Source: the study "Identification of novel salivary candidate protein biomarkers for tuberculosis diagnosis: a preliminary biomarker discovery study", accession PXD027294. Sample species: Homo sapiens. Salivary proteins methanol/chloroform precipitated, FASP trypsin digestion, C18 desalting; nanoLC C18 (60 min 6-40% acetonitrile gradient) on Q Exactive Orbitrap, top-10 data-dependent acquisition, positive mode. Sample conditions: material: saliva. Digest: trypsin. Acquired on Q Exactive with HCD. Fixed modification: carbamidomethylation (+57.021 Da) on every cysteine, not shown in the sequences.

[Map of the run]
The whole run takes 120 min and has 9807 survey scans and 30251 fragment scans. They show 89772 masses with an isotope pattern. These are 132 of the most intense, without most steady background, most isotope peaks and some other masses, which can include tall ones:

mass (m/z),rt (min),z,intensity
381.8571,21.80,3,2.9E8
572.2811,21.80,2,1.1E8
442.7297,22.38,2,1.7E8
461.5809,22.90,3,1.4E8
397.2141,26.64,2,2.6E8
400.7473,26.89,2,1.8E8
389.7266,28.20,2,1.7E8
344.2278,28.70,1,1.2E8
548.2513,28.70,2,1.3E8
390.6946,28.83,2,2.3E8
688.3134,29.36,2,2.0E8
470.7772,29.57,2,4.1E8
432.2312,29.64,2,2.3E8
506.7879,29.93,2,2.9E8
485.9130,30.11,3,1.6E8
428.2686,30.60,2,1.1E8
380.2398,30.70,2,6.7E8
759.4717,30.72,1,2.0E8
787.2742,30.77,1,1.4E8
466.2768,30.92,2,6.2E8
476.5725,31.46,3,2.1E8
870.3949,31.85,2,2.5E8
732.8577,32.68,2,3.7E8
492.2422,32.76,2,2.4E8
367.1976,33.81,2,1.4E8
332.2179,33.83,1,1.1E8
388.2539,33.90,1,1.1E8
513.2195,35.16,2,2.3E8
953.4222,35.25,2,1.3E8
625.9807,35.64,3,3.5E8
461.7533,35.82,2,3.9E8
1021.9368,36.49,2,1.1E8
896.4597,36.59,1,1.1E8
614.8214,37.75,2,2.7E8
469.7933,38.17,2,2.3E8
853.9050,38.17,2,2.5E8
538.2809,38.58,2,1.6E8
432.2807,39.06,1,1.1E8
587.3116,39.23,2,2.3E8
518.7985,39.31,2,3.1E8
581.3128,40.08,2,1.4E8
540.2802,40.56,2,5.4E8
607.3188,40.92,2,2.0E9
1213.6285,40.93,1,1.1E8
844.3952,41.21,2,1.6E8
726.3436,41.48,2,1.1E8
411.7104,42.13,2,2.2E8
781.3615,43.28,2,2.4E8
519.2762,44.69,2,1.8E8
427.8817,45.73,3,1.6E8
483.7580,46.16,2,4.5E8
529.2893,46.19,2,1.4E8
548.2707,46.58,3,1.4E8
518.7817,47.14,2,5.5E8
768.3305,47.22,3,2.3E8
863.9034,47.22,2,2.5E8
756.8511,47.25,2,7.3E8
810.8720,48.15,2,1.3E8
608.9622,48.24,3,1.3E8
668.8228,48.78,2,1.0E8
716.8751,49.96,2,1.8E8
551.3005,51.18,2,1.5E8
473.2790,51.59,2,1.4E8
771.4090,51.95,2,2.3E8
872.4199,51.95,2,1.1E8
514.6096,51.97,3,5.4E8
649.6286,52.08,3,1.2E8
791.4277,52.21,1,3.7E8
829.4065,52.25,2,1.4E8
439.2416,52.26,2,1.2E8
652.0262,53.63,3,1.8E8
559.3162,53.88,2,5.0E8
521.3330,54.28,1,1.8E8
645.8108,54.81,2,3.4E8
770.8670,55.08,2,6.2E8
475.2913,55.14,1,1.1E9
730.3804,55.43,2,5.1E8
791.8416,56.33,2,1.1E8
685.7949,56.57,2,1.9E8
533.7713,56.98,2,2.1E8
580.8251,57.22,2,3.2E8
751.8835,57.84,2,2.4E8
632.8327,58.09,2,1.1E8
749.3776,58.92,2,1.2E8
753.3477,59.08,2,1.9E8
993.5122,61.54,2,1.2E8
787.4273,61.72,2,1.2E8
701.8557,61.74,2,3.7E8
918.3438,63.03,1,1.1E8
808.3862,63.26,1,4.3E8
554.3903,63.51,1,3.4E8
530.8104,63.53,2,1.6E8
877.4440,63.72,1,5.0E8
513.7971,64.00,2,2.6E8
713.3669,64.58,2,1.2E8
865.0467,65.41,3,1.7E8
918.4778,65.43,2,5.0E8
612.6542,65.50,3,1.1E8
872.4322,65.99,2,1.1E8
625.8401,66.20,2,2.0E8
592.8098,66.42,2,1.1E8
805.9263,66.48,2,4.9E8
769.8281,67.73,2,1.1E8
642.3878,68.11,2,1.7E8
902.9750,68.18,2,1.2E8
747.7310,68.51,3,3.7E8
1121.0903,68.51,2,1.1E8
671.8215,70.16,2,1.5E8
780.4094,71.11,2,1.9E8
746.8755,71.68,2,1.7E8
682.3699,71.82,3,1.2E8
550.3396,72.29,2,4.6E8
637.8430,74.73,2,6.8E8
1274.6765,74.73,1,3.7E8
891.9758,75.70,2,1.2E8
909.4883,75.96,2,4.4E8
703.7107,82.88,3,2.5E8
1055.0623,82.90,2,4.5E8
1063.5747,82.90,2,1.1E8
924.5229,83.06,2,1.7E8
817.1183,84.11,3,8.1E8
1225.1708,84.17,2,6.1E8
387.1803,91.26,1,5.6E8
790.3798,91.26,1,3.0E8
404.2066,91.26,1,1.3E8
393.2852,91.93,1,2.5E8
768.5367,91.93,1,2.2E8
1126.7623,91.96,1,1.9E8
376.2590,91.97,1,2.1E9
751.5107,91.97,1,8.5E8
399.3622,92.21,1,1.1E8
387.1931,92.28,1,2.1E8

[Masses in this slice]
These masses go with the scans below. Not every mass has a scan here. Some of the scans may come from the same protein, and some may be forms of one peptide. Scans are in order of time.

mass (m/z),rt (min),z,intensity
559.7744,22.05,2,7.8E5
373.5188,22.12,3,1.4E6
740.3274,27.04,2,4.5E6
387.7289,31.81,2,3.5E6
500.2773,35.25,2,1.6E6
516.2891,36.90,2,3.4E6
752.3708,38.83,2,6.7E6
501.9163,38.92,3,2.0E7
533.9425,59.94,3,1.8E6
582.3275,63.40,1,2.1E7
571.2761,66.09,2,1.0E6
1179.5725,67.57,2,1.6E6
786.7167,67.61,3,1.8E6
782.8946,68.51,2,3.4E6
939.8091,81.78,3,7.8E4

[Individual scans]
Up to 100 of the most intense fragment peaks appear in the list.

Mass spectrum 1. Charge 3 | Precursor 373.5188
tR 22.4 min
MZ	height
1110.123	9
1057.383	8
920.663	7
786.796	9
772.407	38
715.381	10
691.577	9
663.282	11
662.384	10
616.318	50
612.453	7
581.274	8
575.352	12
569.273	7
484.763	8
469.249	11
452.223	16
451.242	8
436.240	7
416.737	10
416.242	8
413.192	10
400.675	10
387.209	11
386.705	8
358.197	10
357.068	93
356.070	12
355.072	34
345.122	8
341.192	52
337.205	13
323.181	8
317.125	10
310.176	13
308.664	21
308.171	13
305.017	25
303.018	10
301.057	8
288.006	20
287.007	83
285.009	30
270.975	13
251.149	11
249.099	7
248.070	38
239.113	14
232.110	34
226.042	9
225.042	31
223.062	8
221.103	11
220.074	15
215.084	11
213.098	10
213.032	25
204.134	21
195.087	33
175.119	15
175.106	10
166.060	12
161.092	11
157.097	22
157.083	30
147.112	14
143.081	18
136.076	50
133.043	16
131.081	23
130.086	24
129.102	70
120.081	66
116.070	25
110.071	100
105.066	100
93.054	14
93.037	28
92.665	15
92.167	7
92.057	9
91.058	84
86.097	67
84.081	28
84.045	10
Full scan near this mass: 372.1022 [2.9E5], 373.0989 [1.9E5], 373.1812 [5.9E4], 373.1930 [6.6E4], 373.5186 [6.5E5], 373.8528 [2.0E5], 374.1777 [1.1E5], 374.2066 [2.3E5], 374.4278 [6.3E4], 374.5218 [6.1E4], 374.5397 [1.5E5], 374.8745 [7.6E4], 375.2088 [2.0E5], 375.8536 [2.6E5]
Candidates: {"SCVGVFQHGK": 0.99}
What each peak is:
  110.071 imm. H
  129.102 y1-H2O
  120.081 imm. F
  341.192 y3
  616.318 y5
  248.070 b2
  772.407 y7
  84.081 imm. K-NH3
  130.086 y1-NH3
  308.664 y5++
  204.134 y2
  452.223 y4-NH3
  133.043 imm. C(cam)
  220.074 a2
  147.112 y1
  469.249 y4
  317.125 int CVG
  715.381 y6
  413.192 int FQH
  358.197 y6++
  84.045 imm. Q-NH3
  386.705 y7++
  451.242 y4-H2O
  323.181 y3-H2O
  436.240 y8++

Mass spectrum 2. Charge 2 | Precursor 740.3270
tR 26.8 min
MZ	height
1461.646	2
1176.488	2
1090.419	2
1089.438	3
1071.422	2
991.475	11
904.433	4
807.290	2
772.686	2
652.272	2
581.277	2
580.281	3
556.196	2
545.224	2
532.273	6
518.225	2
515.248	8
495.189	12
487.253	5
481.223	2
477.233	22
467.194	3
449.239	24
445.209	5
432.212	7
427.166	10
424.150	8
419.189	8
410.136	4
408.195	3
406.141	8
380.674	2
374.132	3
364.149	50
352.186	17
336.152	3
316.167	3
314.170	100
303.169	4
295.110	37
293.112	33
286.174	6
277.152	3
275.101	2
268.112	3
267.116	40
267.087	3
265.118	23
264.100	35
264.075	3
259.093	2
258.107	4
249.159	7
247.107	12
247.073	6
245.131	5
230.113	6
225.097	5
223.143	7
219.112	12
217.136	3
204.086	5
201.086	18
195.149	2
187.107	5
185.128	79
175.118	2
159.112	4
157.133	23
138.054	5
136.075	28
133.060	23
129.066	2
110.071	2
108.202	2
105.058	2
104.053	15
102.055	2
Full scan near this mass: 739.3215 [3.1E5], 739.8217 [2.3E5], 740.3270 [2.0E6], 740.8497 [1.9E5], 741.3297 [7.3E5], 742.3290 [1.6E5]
Candidates: no confident match

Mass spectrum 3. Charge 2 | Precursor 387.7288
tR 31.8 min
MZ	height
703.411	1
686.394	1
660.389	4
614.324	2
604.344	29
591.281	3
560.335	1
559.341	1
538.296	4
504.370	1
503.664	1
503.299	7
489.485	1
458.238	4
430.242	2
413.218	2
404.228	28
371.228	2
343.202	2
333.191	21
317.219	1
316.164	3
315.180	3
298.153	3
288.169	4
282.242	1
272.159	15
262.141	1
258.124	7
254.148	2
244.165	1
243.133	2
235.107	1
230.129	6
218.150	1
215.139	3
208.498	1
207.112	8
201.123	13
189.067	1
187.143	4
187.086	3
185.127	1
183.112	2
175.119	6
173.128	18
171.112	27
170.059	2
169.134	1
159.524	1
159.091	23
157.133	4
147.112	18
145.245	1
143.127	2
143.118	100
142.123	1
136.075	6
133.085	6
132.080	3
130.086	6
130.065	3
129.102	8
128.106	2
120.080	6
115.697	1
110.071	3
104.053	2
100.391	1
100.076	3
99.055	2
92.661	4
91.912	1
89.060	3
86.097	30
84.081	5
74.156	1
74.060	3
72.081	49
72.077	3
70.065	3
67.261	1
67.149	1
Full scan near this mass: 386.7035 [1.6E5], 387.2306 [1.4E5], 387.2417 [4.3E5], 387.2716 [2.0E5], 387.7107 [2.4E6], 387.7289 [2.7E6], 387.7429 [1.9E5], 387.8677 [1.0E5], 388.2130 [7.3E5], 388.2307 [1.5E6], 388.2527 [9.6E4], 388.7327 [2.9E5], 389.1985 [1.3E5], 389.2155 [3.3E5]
Candidates: {"AVTVAWK": 0.99}
What each peak is:
  143.118 a2
  72.081 imm. V
  604.344 y5
  404.228 y3
  171.112 b2
  159.091 imm. W
  333.191 y2
  173.128 int VT-CO
  147.112 y1
  272.159 b3
  201.123 int VT
  129.102 y1-H2O
  503.299 y4
  258.124 int AW
  130.086 y1-NH3
  230.129 int AW-CO
  84.081 imm. K-NH3
  458.238 int TVAW
  74.060 imm. T
  315.180 y2-H2O
  316.164 y2-NH3
  254.148 b3-H2O
  343.202 y6-H2O++
  183.112 int VT-H2O
  371.228 b4
  703.411 y6
  244.165 a3

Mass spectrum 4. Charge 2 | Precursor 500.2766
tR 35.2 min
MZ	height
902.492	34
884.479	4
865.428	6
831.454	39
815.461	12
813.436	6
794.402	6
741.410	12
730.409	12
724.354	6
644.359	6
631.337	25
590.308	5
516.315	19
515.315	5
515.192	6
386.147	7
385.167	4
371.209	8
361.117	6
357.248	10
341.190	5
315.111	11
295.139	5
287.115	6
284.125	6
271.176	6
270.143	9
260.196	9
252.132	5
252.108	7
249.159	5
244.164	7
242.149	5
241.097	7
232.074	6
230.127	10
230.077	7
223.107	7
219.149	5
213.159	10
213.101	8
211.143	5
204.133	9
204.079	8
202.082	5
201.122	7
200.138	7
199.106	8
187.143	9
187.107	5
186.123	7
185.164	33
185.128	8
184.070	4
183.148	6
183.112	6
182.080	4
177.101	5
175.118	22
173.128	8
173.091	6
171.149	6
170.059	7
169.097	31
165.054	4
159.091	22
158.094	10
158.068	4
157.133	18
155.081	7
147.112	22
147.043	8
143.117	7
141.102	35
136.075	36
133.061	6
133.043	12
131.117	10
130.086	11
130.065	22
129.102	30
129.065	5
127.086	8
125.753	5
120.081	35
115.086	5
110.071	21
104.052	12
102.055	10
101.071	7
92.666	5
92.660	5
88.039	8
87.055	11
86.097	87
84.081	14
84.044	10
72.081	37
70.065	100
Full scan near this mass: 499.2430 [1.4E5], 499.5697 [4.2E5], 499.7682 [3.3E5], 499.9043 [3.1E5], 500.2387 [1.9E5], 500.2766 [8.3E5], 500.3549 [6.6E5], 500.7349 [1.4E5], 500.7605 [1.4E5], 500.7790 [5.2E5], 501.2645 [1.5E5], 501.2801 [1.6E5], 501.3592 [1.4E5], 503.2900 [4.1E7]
Candidates: {"PATVDEVLR": 0.99}
What each peak is:
  70.065 imm. P
  86.097 imm. L/I
  831.454 y7
  72.081 imm. V
  141.102 a2
  902.492 y8
  169.097 b2
  631.337 y5
  175.118 y1
  516.315 y4
  730.409 y6
  84.044 imm. E-H2O
  102.055 imm. E
  158.094 y1-NH3
  270.143 b3
  88.039 imm. D
  271.176 y2-NH3
  242.149 a3
  252.132 b3-H2O
  884.479 y8-H2O

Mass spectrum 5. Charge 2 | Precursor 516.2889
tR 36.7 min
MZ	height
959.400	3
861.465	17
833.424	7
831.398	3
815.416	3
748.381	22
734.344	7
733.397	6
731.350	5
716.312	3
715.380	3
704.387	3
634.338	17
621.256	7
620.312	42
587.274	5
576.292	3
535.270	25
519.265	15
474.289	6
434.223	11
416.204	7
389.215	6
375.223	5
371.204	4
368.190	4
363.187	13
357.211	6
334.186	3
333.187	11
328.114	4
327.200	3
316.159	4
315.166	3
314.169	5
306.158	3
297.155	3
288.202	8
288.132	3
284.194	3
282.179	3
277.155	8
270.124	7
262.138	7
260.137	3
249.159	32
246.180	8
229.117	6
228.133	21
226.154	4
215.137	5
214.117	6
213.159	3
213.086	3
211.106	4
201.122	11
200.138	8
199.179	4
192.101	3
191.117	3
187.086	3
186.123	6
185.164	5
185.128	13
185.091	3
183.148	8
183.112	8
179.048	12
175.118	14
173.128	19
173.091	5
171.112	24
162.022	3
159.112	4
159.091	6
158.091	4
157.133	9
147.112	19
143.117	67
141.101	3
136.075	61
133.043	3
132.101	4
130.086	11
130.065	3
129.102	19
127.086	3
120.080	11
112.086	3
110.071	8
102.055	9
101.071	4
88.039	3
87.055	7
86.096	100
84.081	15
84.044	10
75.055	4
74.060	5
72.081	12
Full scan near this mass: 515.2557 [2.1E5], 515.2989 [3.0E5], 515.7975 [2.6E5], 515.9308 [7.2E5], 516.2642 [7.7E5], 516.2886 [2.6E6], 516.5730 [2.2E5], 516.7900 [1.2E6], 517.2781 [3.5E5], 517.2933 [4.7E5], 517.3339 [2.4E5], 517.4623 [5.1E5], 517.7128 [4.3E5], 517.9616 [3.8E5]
Candidates: {"GILNVTATDK": 0.99}
What each peak is:
  86.096 imm. L/I
  143.117 a2
  535.270 y5
  171.112 b2
  748.381 y7
  147.112 y1
  129.102 y1-H2O
  634.338 y6
  861.465 y8
  84.081 imm. K-NH3
  363.187 y3
  72.081 imm. V
  130.086 y1-NH3
  434.223 y4
  262.138 y2
  87.055 imm. N
  731.350 y7-NH3
  74.060 imm. T
  88.039 imm. D
  327.200 int LNV
  297.155 int NVT-H2O
  284.194 b3
  315.166 int NVT

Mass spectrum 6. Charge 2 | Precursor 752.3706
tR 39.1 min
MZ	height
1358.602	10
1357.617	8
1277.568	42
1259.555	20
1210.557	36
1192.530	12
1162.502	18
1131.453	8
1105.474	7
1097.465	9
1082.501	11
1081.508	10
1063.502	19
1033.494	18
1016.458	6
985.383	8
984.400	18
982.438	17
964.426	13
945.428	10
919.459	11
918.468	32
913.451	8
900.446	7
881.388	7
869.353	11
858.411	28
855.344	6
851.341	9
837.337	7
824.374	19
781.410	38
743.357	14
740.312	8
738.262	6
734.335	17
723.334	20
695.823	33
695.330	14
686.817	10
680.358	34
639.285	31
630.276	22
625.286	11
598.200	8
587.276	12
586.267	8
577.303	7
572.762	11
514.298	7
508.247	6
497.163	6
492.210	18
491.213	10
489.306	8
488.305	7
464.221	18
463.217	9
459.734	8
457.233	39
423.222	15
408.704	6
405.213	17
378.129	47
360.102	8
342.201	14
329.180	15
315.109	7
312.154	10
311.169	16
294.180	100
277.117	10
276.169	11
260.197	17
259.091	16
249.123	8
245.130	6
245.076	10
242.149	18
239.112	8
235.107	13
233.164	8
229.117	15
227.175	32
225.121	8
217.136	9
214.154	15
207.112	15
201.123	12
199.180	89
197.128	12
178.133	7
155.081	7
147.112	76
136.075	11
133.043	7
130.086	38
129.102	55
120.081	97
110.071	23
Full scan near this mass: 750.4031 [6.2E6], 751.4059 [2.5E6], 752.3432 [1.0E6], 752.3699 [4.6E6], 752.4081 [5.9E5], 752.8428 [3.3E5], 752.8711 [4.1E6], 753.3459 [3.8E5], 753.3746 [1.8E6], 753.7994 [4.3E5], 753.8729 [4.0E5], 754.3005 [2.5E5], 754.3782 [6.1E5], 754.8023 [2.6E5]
Candidates: {"LLDEDHTGTVEFK": 0.99}
What each peak is:
  294.180 y2
  120.081 imm. F
  199.180 a2
  147.112 y1
  129.102 y1-H2O
  1277.568 y11
  781.410 y7
  130.086 y1-NH3
  1210.557 b11
  680.358 y6
  695.823 y12++
  227.175 b2
  918.468 y8
  639.285 y11++
  110.071 imm. H
  630.276 y11-H2O++
  1259.555 y11-H2O
  723.334 b6
  1063.502 b10-H2O
  824.374 b7
  1033.494 y9
  405.213 y3-H2O
  982.438 b9
  229.117 int LD
  423.222 y3
  743.357 prec-H2O++
  342.201 b3
  695.330 a6
  964.426 b9-H2O
  1192.530 b11-H2O
  201.123 int TV
  276.169 y2-H2O
  572.762 y10-H2O++
  277.117 int EF
  686.817 y12-H2O++
  245.076 int DE
  1081.508 b10
  249.123 int EF-CO
  459.734 y8++
  1357.617 b12
  586.267 b5
  239.112 int HT
  360.102 int DED
  881.388 b8
  900.446 y8-H2O
  508.247 y9-H2O++
  1016.458 y9-NH3
  497.163 int DEDH

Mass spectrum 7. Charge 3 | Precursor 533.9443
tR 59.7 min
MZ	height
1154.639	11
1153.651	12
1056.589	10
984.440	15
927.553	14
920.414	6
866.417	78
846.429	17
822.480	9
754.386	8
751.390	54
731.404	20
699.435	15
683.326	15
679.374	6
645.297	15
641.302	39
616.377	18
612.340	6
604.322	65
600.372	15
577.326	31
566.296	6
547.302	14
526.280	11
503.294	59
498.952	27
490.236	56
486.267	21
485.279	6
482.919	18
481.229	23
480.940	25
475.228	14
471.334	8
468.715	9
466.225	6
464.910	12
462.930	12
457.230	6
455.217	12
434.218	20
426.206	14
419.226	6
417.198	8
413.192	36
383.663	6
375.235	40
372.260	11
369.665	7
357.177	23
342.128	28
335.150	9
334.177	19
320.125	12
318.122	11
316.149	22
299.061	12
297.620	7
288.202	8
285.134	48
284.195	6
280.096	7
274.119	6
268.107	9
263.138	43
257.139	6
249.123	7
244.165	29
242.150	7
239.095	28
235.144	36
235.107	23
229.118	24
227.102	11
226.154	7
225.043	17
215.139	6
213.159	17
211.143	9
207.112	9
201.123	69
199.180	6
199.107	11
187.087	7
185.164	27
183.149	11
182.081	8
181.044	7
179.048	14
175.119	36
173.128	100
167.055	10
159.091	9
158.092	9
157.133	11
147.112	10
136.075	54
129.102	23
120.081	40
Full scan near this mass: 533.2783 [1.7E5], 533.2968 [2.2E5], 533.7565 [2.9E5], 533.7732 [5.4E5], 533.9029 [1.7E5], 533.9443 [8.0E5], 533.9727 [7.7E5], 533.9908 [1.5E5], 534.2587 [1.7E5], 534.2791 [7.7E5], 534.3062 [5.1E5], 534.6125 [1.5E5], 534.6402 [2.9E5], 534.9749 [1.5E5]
Candidates: {"FHQLDIDDLQSIR": 0.99}
What each peak is:
  503.294 y4
  285.134 b2
  375.235 y3
  120.081 imm. F
  641.302 b5
  175.119 y1
  413.192 b3
  357.177 int QLD
  486.267 y4-NH3
  731.404 y6
  616.377 y5
  846.429 y7
  984.440 b8
  426.206 b7-H2O++
  526.280 b4
  158.092 y1-NH3
  754.386 b6
  288.202 y2
  457.230 int LDID
  485.279 y4-H2O
  257.139 a2
Probable co-eluting peptide: VYALPEDLVEVKPK (3+), giving y1 147.112, y2 244.165, b2 263.138, b3 334.177, y3 372.260, y5 600.372, y6 699.435, y8 927.553, y9 1056.589, y10 1153.651

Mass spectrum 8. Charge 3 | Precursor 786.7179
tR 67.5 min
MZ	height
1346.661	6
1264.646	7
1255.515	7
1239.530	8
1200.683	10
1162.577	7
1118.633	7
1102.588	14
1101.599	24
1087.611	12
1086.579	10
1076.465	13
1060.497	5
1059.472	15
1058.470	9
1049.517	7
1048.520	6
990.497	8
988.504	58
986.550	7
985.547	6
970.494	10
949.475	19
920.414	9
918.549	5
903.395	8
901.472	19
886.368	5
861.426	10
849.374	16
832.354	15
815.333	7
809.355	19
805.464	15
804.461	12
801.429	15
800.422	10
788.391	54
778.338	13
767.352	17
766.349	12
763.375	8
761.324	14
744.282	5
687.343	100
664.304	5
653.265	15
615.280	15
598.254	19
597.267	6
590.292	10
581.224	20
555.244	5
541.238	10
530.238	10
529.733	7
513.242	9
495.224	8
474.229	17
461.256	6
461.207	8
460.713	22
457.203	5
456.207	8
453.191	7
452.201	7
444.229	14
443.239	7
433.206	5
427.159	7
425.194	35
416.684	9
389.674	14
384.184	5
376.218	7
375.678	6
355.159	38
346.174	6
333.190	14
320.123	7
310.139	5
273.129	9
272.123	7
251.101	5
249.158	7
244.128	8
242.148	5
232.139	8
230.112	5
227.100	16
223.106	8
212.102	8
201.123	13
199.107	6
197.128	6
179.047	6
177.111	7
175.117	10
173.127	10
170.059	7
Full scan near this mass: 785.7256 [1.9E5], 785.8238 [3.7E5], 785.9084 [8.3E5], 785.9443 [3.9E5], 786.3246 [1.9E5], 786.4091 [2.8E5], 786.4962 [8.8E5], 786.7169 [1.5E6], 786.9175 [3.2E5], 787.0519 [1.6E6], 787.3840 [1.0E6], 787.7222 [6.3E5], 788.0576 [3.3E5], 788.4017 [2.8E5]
Candidates: {"QSNNK[+43.0058]YAASSYLSLTPEQWK": 0.90}
What each peak is:
  687.343 y5
  988.504 y8
  788.391 y6
  355.159 int PEQ
  425.194 b7++
  1101.599 y9
  460.713 b8++
  949.475 y16-NH3++
  901.472 y7
  598.254 b5-NH3
  849.374 b7
  227.100 int PE
  615.280 b5
  832.354 b7-NH3
  389.674 b6++
  333.190 y2
  761.324 b6-NH3
  1076.465 b10-H2O
  778.338 b6
  201.123 int LS
  173.127 int LS-CO
  970.494 y8-H2O
  590.292 y4
  541.238 int PEQW
  920.414 b8
  416.684 b7-NH3++
  223.106 int SY-CO
  495.224 b9-H2O++
  903.395 b8-NH3
  1239.530 b11-H2O
  212.102 int AAS-H2O
  456.207 int TPEQ
  427.159 b4-NH3
  443.239 y3-H2O
  1264.646 y10
  452.201 b8-NH3++
  199.107 int TP
  597.267 b5-H2O
  251.101 int SY
  230.112 int AAS

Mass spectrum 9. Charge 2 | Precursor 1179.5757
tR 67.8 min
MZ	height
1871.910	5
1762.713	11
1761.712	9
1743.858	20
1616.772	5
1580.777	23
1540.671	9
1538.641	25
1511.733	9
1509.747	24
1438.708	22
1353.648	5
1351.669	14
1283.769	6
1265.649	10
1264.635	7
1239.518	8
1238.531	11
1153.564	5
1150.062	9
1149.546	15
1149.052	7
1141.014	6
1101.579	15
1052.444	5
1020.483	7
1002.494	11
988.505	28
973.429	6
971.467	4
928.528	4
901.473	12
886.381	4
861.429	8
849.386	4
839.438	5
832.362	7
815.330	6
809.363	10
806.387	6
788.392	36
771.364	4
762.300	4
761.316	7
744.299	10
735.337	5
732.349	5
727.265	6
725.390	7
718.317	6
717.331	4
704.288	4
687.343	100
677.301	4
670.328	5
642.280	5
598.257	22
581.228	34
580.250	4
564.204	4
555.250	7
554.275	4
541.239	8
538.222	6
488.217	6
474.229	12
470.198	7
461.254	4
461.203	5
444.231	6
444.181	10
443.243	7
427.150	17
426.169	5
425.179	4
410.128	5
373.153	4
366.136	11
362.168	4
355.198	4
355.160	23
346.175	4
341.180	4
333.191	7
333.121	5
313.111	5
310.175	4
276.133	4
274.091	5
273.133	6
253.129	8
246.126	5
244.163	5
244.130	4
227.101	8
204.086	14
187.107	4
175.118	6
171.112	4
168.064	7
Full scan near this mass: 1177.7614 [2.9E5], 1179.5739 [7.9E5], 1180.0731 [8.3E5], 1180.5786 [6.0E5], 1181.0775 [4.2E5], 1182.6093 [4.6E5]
The same neutral mass as scan 8, at another charge and at about the same time. Shared peaks include that scan's b7, y2, y5, y6, y7, y8, y9 and y10.
Candidates: {"QSNNK[+43.0058]YAASSYLSLTPEQWK": 0.90}
What each peak is:
  687.343 y5
  788.392 y6
  988.505 y8
  1509.747 y13
  1580.777 y14
  355.160 int PEQ
  598.257 b5-NH3
  1438.708 y12
  1743.858 y15
  427.150 b4-NH3
  1101.579 y9
  1351.669 y11
  901.473 y7
  444.181 b4
  1265.649 y10 M+1
  1239.518 b11-H2O
  227.101 int PE
  541.239 int PEQW
  333.191 y2
  761.316 b6-NH3
  1264.635 y10
  832.362 b7-NH3
  444.231 y3-NH3
  426.169 b4-H2O
  313.111 b3-NH3
  670.328 y5-NH3
  461.254 y3
  677.301 b12-NH3++
  971.467 y8-NH3
  771.364 y6-NH3
  849.386 b7

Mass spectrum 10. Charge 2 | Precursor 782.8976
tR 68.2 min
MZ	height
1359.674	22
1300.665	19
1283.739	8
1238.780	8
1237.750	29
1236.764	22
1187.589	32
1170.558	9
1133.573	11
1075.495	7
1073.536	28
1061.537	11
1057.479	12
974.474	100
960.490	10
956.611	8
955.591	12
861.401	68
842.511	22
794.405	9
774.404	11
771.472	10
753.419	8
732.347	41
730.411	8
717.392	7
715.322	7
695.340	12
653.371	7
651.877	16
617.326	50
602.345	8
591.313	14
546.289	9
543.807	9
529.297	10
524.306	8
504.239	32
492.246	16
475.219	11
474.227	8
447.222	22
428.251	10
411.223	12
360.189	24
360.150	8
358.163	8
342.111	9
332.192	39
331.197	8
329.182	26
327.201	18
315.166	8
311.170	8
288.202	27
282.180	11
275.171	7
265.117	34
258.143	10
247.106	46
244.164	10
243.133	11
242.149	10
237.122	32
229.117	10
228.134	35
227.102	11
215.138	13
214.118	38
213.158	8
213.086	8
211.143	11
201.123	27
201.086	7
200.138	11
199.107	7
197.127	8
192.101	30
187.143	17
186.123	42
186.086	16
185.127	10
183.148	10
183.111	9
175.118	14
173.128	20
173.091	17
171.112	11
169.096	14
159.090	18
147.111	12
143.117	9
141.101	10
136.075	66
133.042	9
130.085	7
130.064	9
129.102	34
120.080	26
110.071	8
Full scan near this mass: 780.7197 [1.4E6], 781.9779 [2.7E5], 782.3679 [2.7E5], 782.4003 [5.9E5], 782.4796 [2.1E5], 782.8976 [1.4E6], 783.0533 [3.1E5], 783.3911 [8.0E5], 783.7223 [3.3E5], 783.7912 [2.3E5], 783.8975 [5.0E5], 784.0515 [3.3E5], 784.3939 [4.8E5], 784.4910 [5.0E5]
Candidates: {"YTLNVLEDLGDGQK": 0.99}
What each peak is:
  974.474 y9
  861.401 y8
  136.075 imm. Y
  617.326 y6
  247.106 b2-H2O
  186.123 int NV-CO
  732.347 y7
  332.192 y3
  214.118 int NV
  228.134 int LN
  129.102 y1-H2O
  265.117 b2
  504.239 y5
  1187.589 y11
  237.122 a2
  1073.536 y10
  201.123 int DL-CO
  329.182 int TLN
  360.189 b3-H2O
  447.222 y4
  1300.665 y12
  327.201 int LNV
  187.143 int TL-CO
  186.086 int GQ
  492.246 b4
  591.313 b5
  215.138 int TL
  147.111 y1
  1061.537 b9
  243.133 int LE
  475.219 b4-NH3
  200.138 int LN-CO
  171.112 int LG
  428.251 int TLNV
  258.143 y2-NH3
  229.117 int DL
  143.117 int LG-CO
  1170.558 y11-NH3
  315.166 y3-NH3
  311.170 int TLN-H2O
  213.158 int VL
  474.227 b4-H2O
  358.163 y7-NH3++
  197.127 int TL-H2O
  275.171 y2
  130.085 y1-NH3
  715.322 y7-NH3

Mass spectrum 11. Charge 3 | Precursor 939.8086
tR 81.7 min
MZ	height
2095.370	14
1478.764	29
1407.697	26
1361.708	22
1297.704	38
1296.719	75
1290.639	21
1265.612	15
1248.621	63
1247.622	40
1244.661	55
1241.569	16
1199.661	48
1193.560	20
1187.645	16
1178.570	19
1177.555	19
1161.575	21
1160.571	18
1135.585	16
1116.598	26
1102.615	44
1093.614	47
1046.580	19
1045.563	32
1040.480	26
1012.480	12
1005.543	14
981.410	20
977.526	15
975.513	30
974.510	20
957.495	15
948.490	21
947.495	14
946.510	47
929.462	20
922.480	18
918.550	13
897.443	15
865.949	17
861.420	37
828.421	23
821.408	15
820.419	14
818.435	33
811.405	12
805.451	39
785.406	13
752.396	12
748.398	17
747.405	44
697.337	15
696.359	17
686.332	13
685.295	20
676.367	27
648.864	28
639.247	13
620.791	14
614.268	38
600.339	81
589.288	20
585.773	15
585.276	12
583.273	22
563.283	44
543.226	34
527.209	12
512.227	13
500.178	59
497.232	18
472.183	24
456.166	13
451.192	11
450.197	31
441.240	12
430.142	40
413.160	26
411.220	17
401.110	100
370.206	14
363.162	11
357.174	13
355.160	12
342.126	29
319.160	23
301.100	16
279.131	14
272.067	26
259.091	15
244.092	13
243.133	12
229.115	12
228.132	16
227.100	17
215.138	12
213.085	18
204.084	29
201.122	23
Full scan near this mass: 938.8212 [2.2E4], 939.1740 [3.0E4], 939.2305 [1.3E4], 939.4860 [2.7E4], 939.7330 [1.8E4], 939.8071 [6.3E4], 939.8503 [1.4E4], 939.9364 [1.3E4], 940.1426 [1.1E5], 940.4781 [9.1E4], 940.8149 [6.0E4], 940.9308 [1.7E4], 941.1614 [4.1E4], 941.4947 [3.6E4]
Candidates: {"DLNK[+43.0058]SINPDEAVAYGAAVQAAILMGDK": 0.90}
What each peak is:
  1244.661 y13
  946.510 y9
  563.283 y5
  747.405 y7
  818.435 y8
  1045.563 y10
  450.197 y4
  1478.764 y15
  342.126 int PDE
  676.367 y6
  1116.598 y11
  828.421 b7
  319.160 y3
  201.122 a2
  583.273 b5-H2O
  929.462 y9-NH3
  497.232 b4-NH3
  696.359 b6-H2O
  1187.645 y12
  585.773 b10++ M+1
  697.337 b13-NH3++
  620.791 b11++
  370.206 int AAVQ
  585.276 b10++
  229.115 b2
  811.405 b7-NH3
  363.162 int AYGA

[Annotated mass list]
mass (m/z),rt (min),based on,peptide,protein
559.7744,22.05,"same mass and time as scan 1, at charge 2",SCVGVFQHGK,HSPA1A (or a close relative)
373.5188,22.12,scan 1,SCVGVFQHGK,HSPA1A (or a close relative)
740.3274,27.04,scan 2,not assigned,-
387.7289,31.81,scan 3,AVTVAWK,IGLC2 (or a close relative)
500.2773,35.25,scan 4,PATVDEVLR,CRNN
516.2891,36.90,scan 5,GILNVTATDK,HSPA1A (or a close relative)
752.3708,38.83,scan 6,LLDEDHTGTVEFK,CRNN
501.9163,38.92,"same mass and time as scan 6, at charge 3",LLDEDHTGTVEFK,CRNN
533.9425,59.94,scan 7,FHQLDIDDLQSIR,CBR1 (or a close relative)
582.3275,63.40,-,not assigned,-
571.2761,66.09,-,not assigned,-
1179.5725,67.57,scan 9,QSNNK[+43.0058]YAASSYLSLTPEQWK,IGLC2 (or a close relative)
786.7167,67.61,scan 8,QSNNK[+43.0058]YAASSYLSLTPEQWK,IGLC2 (or a close relative)
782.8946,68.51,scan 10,YTLNVLEDLGDGQK,PLS3
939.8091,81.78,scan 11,DLNK[+43.0058]SINPDEAVAYGAAVQAAILMGDK,HSPA1A (or a close relative)

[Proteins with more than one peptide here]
- Scans 1, 5 and 11: 3 peptides of Heat shock 70 kDa protein 1A (HSPA1A, P0DMV8). These scans cover residues 16-25, 358-384 and 484-493 of its 641 residues. Each could also come from a close relative.
- Scans 3, 8 and 9: 2 peptides of Immunoglobulin lambda constant 2 (IGLC2, P0DOY2). These scans cover residues 37-43 and 61-80 of its 106 residues. Each could also come from a close relative.
- Scans 4 and 6: 2 peptides of Cornulin (CRNN, Q9UBG3). These scans cover residues 51-72 of its 495 residues.